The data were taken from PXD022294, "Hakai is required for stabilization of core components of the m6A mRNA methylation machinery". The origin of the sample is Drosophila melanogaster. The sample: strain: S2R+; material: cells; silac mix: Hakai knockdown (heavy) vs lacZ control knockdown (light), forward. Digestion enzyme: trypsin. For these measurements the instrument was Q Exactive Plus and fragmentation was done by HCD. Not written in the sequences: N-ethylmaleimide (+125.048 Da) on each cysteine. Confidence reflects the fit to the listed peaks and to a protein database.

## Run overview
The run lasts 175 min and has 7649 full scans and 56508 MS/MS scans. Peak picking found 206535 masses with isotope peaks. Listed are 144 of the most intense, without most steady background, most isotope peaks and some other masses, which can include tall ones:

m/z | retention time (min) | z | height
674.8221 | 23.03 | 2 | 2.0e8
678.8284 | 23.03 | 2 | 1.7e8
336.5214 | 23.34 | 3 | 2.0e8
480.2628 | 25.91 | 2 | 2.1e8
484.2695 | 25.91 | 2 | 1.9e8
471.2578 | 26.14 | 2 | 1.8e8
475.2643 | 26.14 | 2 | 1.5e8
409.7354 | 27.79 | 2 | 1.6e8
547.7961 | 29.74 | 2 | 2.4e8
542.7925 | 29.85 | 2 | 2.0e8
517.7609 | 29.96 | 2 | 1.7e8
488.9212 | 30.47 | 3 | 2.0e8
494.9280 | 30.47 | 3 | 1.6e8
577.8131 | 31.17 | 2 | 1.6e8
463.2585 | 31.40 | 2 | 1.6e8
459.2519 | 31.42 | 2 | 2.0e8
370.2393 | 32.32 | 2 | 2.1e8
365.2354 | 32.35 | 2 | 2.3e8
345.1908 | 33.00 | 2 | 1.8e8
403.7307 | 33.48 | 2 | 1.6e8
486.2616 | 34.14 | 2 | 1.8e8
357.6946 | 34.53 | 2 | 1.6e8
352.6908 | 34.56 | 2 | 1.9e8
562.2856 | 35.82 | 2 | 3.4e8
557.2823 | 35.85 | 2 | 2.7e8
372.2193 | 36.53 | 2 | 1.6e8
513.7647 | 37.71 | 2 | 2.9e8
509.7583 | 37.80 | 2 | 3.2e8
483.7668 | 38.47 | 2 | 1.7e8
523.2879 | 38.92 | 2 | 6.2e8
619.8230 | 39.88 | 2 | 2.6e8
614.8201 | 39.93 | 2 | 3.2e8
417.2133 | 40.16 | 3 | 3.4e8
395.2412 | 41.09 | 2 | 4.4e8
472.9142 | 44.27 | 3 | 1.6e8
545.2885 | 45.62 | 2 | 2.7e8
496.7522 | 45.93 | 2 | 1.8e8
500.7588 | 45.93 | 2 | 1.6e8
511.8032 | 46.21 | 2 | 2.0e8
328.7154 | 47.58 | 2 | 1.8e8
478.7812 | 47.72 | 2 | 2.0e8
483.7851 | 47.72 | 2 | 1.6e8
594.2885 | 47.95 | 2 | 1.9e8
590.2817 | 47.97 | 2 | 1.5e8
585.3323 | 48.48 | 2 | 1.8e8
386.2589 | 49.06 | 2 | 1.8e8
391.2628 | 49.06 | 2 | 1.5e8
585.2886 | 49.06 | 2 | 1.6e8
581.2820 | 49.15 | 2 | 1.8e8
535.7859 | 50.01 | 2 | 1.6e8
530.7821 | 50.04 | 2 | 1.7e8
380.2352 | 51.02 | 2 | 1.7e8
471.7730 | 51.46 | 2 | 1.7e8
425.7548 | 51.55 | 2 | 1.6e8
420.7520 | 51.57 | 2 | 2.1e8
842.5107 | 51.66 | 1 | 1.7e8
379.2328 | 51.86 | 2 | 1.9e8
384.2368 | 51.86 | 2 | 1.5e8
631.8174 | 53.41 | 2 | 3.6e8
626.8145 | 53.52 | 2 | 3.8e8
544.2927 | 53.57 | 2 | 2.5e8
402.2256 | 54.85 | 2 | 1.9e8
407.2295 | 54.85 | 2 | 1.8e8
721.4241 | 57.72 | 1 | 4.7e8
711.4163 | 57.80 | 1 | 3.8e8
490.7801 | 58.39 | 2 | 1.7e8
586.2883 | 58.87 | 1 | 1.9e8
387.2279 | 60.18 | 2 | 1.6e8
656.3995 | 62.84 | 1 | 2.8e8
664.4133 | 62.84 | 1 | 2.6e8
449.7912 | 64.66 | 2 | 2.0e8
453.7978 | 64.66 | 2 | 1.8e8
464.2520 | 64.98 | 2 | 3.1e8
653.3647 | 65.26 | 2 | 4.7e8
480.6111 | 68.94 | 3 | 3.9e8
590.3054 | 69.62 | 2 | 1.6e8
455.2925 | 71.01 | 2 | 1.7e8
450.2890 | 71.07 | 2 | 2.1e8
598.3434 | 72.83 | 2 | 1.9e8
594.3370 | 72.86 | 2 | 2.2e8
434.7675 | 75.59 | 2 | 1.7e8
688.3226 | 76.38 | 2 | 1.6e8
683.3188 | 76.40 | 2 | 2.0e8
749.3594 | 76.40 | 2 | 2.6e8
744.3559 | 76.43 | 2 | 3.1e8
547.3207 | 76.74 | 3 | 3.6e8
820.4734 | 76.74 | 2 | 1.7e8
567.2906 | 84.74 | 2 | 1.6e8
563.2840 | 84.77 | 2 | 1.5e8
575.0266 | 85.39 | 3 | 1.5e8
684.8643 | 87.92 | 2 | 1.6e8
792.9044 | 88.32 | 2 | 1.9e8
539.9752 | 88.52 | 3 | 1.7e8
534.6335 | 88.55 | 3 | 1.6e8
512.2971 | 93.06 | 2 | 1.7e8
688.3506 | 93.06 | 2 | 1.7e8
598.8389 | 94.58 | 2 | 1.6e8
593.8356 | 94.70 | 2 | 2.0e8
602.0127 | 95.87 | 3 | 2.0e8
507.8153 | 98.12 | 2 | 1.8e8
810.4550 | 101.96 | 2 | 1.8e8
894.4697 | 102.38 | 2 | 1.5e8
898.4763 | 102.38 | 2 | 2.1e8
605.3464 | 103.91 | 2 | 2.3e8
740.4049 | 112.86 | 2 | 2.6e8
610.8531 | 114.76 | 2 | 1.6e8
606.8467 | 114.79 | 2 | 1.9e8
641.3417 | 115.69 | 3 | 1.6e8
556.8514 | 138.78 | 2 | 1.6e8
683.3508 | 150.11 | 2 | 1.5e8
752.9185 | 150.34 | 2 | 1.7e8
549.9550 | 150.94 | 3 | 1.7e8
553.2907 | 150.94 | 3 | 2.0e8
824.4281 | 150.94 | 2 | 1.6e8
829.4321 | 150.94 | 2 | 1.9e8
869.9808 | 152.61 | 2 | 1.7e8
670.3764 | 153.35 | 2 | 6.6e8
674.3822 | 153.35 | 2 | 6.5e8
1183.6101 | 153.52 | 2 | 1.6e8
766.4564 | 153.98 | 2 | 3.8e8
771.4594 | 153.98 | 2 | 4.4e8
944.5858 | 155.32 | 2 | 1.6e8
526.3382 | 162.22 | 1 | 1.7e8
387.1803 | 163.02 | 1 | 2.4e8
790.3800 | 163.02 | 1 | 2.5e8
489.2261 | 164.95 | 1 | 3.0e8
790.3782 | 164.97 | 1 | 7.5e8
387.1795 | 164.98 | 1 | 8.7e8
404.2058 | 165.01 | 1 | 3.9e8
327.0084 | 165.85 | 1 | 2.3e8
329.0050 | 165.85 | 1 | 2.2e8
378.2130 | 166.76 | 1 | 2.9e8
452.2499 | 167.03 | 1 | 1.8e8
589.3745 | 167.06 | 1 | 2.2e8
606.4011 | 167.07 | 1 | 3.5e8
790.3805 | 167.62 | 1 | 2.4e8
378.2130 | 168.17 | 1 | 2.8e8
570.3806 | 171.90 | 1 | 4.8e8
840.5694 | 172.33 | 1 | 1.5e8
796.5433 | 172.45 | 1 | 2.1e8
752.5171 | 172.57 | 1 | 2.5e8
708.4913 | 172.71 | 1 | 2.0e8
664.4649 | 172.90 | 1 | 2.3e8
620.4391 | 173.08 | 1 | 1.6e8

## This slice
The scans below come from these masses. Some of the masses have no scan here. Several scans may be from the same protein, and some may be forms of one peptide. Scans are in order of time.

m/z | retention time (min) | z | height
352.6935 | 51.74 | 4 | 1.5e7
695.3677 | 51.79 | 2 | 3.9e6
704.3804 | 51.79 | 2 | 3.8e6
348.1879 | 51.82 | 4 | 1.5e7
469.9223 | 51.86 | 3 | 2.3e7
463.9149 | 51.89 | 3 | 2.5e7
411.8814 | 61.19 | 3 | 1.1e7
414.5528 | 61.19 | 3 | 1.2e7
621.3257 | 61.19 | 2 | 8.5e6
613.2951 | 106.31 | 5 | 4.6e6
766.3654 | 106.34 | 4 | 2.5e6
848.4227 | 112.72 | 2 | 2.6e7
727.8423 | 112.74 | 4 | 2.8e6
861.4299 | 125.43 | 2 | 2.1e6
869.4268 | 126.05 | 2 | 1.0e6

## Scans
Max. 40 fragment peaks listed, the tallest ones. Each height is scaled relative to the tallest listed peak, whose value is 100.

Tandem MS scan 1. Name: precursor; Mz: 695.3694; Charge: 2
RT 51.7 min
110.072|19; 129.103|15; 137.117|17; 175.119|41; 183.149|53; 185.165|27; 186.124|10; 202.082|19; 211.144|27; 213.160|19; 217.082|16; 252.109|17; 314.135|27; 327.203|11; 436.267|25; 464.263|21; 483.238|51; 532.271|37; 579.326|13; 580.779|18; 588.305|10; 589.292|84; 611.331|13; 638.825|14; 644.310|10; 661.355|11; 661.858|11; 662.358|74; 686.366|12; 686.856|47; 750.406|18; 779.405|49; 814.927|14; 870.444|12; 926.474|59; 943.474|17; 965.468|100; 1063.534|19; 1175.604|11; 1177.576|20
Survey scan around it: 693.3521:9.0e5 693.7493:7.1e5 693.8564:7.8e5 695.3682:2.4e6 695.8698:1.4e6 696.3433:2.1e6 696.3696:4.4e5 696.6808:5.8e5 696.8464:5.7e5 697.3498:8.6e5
Candidate sequences: {"LVNHFAEEFKR": "very strong"}
Fragment matches:
  110.072 imm(H)
  175.119 y1
  185.165 a2
  213.160 b2
  252.109 internal NH
  327.203 b3
  436.267 a4
  464.263 b4
  532.271 y8^2
  579.326 y4
  580.779 y9-17^2
  589.292 y9^2
  611.331 b5
  638.825 y10^2
  686.366 precursor-18^2
  686.856 precursor-17^2
  779.405 y6
  926.474 y7
  1063.534 y8
  1177.576 y9

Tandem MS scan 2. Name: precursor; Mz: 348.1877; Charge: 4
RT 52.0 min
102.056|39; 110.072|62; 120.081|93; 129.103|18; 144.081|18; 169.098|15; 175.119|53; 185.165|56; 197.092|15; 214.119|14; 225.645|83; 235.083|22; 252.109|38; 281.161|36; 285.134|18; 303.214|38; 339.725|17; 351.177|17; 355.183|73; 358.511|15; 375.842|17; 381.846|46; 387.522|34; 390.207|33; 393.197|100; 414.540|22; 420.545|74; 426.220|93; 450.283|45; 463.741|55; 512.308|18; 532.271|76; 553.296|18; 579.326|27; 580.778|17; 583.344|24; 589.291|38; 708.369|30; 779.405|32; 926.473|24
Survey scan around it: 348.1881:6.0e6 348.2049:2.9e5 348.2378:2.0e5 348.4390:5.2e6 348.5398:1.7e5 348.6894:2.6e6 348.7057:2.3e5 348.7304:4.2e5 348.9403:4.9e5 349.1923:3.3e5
Same neutral mass as scan 1, at another charge and at about the same time. The peaks in common include that scan's y1, y4, y6, y7, y8^2 and y9^2.
Candidate sequences: {"LVNHFAEEFKR": "very strong"}
Fragment matches:
  102.056 imm(E)
  110.072 imm(H)
  120.081 imm(F)
  175.119 y1
  185.165 a2
  214.119 internal VN
  225.645 y3^2
  252.109 internal NH
  281.161 y4-18^2
  285.134 internal HF
  303.214 y2
  351.177 internal VNH
  355.183 y8^3
  390.207 y6^2
  393.197 y9^3
  426.220 y10^3
  450.283 y3
  463.741 y7^2
  532.271 y8^2
  579.326 y4
  580.778 y9-17^2
  589.291 y9^2
  708.369 y5
  779.405 y6
  926.473 y7

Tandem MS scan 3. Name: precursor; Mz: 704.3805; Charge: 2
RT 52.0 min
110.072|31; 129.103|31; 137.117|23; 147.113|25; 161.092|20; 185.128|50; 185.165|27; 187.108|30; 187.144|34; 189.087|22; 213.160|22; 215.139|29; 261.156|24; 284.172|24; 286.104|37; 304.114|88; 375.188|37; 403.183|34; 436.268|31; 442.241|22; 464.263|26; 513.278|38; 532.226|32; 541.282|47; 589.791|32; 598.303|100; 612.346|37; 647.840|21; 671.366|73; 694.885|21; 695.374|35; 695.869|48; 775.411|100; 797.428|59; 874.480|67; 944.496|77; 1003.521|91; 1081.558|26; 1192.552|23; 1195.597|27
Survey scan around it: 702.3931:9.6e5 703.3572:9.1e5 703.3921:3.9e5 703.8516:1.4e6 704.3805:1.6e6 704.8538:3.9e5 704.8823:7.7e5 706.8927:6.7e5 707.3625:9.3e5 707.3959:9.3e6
Relative to scan 1, this peptide measures about 18.02 Da heavier. Shared peaks include that scan's b2 and b4. Shifted by that mass, divided by the ion's charge: scan 1's y6 to 797.428, y7 to 944.496, y8 to 1081.558, y8^2 to 541.282, y9 to 1195.597.
Candidate sequences: {"LVNHFAEEFK[+8.0142]R[+10.0083]": "very strong"}
Fragment matches:
  110.072 imm(H)
  185.128 y1
  185.165 a2
  213.160 b2
  436.268 a4
  464.263 b4
  541.282 y8^2
  589.791 y9-17^2
  598.303 y9^2
  647.840 y10^2
  695.374 precursor-18^2
  695.869 precursor-17^2
  797.428 y6
  944.496 y7
  1081.558 y8
  1195.597 y9

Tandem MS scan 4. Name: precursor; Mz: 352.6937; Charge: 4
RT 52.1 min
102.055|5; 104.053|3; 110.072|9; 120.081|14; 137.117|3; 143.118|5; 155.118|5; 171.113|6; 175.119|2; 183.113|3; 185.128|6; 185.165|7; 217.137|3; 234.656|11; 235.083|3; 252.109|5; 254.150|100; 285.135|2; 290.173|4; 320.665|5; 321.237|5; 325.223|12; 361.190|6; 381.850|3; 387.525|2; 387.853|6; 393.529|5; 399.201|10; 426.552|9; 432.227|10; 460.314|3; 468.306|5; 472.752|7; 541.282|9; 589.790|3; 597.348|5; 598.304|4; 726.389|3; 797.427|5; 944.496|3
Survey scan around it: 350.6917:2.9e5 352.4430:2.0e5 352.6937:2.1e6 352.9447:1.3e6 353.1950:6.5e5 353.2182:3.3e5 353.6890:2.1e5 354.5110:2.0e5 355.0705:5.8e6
The same neutral mass as scan 3, in a different charge state and at about the same time. Shared peaks include that scan's y1, y6, y7, y8^2 and y9^2.
Candidate sequences: {"LVNHFAEEFK[+8.0142]R[+10.0083]": "very strong"}
Fragment matches:
  102.055 imm(E)
  110.072 imm(H)
  120.081 imm(F)
  185.128 y1
  185.165 a2
  234.656 y3^2
  290.173 y4-18^2
  321.237 y2
  361.190 y8^3
  399.201 y9^3
  432.227 y10^3
  468.306 y3
  472.752 y7^2
  541.282 y8^2
  589.790 y9-17^2
  597.348 y4
  598.304 y9^2
  726.389 y5
  797.427 y6
  944.496 y7

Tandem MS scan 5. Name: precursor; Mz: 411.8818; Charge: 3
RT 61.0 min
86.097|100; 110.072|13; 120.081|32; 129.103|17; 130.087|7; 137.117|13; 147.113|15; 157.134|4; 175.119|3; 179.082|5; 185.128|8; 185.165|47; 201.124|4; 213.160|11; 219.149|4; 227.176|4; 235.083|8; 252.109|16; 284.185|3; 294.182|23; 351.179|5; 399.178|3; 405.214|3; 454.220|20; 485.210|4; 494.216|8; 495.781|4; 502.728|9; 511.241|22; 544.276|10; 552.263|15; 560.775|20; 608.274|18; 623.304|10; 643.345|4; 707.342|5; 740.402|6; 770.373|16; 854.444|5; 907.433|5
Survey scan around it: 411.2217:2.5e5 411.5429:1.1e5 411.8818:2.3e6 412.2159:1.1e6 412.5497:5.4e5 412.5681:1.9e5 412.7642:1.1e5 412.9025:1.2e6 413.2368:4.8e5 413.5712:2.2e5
Compared with scan 2, the neutral mass is about 156.10 Da lighter. Moved by the same mass: scan 2's y2 to 147.113 (y1 here), y3 to 294.182 (y2 here), y5 to 552.263 (y4 here), y6 to 623.304 (y5 here), y7 to 770.373 (y6 here).
Candidate sequences: {"LVNHFAEEFK": "very strong"}
Fragment matches:
  86.097 imm(L/I)
  110.072 imm(H)
  120.081 imm(F)
  129.103 y1-18
  130.087 y1-17
  147.113 y1
  185.165 a2
  213.160 b2
  252.109 internal NH
  294.182 y2
  351.179 internal VNH
  399.178 internal NHF
  405.214 y3-18
  454.220 y7^2
  502.728 y8-17^2
  511.241 y8^2
  552.263 y4
  560.775 y9^2
  623.304 y5
  770.373 y6
  907.433 y7

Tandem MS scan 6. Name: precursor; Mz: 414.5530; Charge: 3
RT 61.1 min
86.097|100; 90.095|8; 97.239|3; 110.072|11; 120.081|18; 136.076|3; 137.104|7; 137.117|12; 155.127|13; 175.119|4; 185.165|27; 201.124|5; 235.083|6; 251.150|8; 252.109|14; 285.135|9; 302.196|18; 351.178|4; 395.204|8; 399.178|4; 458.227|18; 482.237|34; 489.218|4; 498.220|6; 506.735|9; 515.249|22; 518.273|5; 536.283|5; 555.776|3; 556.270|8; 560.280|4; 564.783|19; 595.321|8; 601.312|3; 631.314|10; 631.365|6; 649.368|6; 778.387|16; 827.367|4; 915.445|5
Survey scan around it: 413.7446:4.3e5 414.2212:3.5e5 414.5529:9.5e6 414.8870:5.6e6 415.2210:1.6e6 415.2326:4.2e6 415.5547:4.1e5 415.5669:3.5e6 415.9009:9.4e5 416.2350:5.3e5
Compared with scan 5, this peptide measures about 8.01 Da heavier. Shifted by that mass: that scan's y1 to 155.127, y2 to 302.196, y4 to 560.280, y5 to 631.314, y6 to 778.387.
Candidate sequences: {"LVNHFAEEFK[+8.0142]": "very strong"}
Fragment matches:
  86.097 imm(L/I)
  110.072 imm(H)
  120.081 imm(F)
  137.117 y1-18
  155.127 y1
  185.165 a2
  252.109 internal NH
  285.135 internal HF
  302.196 y2
  351.178 internal VNH
  399.178 internal NHF
  458.227 y7^2
  506.735 y8-17^2
  515.249 y8^2
  555.776 y9-18^2
  556.270 y9-17^2
  560.280 y4
  564.783 y9^2
  631.314 y5
  778.387 y6
  915.445 y7

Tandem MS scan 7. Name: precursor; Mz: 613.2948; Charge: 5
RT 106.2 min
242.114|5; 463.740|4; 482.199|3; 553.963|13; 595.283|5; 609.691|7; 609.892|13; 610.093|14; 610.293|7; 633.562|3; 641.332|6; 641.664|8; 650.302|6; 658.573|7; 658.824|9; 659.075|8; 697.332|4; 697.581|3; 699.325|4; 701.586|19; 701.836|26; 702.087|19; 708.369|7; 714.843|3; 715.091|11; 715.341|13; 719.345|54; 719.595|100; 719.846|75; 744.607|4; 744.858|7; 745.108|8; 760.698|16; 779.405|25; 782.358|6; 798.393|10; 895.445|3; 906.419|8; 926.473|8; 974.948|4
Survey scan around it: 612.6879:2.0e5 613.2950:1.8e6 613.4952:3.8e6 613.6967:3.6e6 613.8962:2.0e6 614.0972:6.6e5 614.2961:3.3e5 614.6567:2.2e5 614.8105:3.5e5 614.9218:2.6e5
Against scan 2, the neutral mass is about 1672.72 Da heavier. Shared peaks include scan 2's y5, y6, y7 and y7^2.
Candidate sequences: {"STAGDTHLGGEDFDNRLVNHFAEEFKR": "strong"}
Fragment matches:
  242.114 b3-18
  463.740 y7^2
  553.963 y13^3
  609.691 precursor-18^5
  609.892 precursor-17^5
  610.093 precursor-17^5 13C
  610.293 precursor-17^5 13C2
  641.332 y15^3
  641.664 y15^3 13C
  708.369 y5
  760.698 y19^3
  779.405 y6
  798.393 y20^3
  926.473 y7

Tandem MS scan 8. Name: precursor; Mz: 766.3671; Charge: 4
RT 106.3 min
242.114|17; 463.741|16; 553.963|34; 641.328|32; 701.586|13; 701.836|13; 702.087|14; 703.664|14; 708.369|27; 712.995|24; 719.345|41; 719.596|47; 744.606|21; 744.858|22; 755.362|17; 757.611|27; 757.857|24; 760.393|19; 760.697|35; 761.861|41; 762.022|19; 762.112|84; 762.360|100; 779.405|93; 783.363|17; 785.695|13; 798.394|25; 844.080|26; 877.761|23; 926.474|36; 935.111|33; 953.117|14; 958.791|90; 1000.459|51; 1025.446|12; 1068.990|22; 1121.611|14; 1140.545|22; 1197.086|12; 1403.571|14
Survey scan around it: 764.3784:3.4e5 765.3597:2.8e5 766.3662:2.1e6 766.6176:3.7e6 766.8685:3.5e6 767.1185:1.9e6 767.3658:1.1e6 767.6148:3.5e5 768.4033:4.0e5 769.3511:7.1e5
Same neutral mass as scan 7, in a different charge state and at about the same time. Shared peaks include that scan's y5, y6, y7, y7^2, y13^3, y15^3, y19^3 and y20^3.
Candidate sequences: {"STAGDTHLGGEDFDNRLVNHFAEEFKR": "strong"}
Fragment matches:
  242.114 b3-18
  463.741 y7^2
  553.963 y13^3
  641.328 y15^3
  701.586 y24^4
  701.836 y24^4 13C
  702.087 y24^4 13C2
  708.369 y5
  712.995 b20^3
  719.345 y25^4
  719.596 y25^4 13C
  744.606 y26^4
  744.858 y26^4 13C
  760.697 y19^3
  761.861 precursor-18^4
  762.022 b21^3
  762.112 precursor-17^4
  762.360 precursor-17^4 13C
  779.405 y6
  783.363 b8
  785.695 b22^3
  798.394 y20^3
  844.080 y21^3
  877.761 y22^3
  926.474 y7
  935.111 y24^3
  958.791 y25^3
  1000.459 b19^2
  1068.990 b20^2
  1140.545 y19^2
  1197.086 y20^2
  1403.571 b14

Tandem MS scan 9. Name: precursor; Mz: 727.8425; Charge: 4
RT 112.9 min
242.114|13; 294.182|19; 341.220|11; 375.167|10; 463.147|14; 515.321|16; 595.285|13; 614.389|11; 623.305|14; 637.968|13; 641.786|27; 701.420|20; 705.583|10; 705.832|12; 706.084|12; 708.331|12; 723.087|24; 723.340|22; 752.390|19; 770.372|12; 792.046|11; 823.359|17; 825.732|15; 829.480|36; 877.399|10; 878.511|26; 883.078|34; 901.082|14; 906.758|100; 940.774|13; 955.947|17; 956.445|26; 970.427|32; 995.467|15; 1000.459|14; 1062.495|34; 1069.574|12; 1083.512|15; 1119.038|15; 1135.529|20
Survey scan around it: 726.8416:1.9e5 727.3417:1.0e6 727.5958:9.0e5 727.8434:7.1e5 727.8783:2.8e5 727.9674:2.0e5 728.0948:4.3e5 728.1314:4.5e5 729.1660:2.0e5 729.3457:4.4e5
Candidate sequences: {"STAGDTHLGGEDFDNRLVNHFAEEFK isolated at M+2": "strong"}
Fragment matches:
  242.114 b3-18
  294.182 y2
  623.305 y5
  705.583 y25^4
  705.832 y25^4 13C
  706.084 y25^4 13C2
  723.087 precursor-17^4
  723.340 precursor-17^4 13C
  752.390 y12^2
  770.372 y6
  792.046 y20^3
  825.732 y21^3
  883.078 y23^3
  906.758 y24^3
  1000.459 b19^2
  1062.495 y18^2
  1119.038 y19^2

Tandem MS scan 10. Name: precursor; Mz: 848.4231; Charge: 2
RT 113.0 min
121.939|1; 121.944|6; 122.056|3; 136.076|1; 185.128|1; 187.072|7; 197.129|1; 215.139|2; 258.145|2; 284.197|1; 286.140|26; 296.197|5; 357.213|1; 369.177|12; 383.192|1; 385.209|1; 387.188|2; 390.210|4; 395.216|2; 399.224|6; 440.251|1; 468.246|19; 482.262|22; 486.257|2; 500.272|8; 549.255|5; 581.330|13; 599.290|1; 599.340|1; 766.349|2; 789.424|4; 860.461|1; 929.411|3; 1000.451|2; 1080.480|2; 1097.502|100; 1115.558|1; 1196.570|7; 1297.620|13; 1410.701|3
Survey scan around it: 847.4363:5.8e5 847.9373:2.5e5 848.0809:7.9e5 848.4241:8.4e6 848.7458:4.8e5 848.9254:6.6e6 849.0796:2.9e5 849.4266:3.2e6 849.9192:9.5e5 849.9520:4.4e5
Candidate sequences: {"DAVITVPAYFNDSQR": "very strong"}
Fragment matches:
  136.076 imm(Y)
  187.072 b2
  197.129 internal VP
  215.139 internal IT
  258.145 a3
  284.197 internal AVI
  286.140 b3
  390.210 y3
  399.224 b4
  482.262 b5-18
  500.272 b5
  549.255 y9^2
  581.330 b6-18
  599.340 b6
  766.349 y6
  929.411 y7
  1000.451 y8
  1080.480 y9-17
  1097.502 y9
  1196.570 y10
  1297.620 y11
  1410.701 y12

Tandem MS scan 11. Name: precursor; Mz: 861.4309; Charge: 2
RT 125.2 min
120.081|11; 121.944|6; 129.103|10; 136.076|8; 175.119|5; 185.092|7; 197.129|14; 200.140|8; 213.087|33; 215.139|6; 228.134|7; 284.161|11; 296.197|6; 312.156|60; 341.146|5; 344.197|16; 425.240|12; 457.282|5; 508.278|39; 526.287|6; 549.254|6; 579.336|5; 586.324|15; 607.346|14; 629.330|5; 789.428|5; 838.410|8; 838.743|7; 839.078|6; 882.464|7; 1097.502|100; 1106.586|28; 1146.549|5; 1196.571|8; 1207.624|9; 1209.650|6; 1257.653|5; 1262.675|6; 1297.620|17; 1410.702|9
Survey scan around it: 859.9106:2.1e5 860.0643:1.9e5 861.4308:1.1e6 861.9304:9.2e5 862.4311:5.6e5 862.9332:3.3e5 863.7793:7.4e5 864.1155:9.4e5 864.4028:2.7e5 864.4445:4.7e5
Candidate sequences: {"[+26.0157]-DAVITVPAYFNDSQR": "weak"}
Fragment matches:
  120.081 imm(F)
  136.076 imm(Y)
  175.119 y1
  185.092 a2
  197.129 internal VP
  213.087 b2
  215.139 internal IT
  284.161 a3
  312.156 b3
  425.240 b4
  508.278 b5-18
  526.287 b5
  549.254 y9^2
  607.346 b6-18
  1097.502 y9
  1196.571 y10
  1297.620 y11
  1410.702 y12

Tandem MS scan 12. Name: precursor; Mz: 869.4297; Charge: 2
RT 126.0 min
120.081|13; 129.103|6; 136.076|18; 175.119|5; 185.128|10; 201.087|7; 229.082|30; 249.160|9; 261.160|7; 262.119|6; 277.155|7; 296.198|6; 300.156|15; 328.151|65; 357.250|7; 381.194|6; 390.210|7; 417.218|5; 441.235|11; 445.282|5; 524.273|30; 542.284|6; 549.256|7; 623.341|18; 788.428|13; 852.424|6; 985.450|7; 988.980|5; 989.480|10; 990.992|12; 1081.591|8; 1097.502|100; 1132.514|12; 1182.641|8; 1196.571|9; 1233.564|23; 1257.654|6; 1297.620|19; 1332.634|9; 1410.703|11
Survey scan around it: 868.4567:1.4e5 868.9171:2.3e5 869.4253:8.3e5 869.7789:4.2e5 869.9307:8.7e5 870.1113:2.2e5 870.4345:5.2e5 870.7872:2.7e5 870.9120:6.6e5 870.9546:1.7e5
Against scan 10, the neutral mass is about 42.01 Da heavier. Recurring here: that scan's y3, y9, y9^2, y10, y11 and y12. Shifted by that mass: that scan's b2 to 229.082, b3 to 328.151, b4 to 441.235, b5 to 542.284.
Candidate sequences: {"[+42.0106]-DAVITVPAYFNDSQR": "moderate"}
Fragment matches:
  120.081 imm(F)
  136.076 imm(Y)
  175.119 y1
  201.087 a2
  229.082 b2
  262.119 internal FN
  300.156 a3
  328.151 b3
  390.210 y3
  441.235 b4
  524.273 b5-18
  542.284 b5
  549.256 y9^2
  623.341 b6-18
  1097.502 y9
  1196.571 y10
  1297.620 y11
  1410.703 y12

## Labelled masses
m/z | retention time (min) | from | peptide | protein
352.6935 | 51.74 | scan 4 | LVNHFAEEFK[+8.0142]R[+10.0083] | Hsp68 (or a close relative)
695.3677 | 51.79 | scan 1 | LVNHFAEEFKR | Hsp68 (or a close relative)
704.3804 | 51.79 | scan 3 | LVNHFAEEFK[+8.0142]R[+10.0083] | Hsp68 (or a close relative)
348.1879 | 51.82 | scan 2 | LVNHFAEEFKR | Hsp68 (or a close relative)
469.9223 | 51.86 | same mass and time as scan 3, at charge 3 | LVNHFAEEFK[+8.0142]R[+10.0083] | Hsp68 (or a close relative)
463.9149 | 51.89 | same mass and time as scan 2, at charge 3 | LVNHFAEEFKR | Hsp68 (or a close relative)
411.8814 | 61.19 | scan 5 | LVNHFAEEFK | Hsp68 (or a close relative)
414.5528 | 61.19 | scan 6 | LVNHFAEEFK[+8.0142] | Hsp68 (or a close relative)
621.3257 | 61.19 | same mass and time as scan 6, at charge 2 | LVNHFAEEFK[+8.0142] | Hsp68 (or a close relative)
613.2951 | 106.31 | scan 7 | STAGDTHLGGEDFDNRLVNHFAEEFKR | Hsp68
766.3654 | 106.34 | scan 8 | STAGDTHLGGEDFDNRLVNHFAEEFKR | Hsp68
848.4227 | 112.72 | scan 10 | DAVITVPAYFNDSQR | Hsp68 (or a close relative)
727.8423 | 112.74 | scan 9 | STAGDTHLGGEDFDNRLVNHFAEEFK isolated at M+2 | Hsp68
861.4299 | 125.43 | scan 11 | [+26.0157]-DAVITVPAYFNDSQR (only a guess) | Hsp68 (or a close relative), if the peptide is right
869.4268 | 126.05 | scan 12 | [+42.0106]-DAVITVPAYFNDSQR (uncertain) | Hsp68 (or a close relative), if the peptide is right

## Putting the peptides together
- Scans 1, 2, 3, 4, 5, 6, 7, 8, 9 and 10: 5 peptides of Heat shock protein 68 (Hsp68, O97125). These scans cover residues 138-152 and 219-245 of its 635 residues. 3 of the peptides could also come from a close relative. Scans 11 and 12 may belong here too.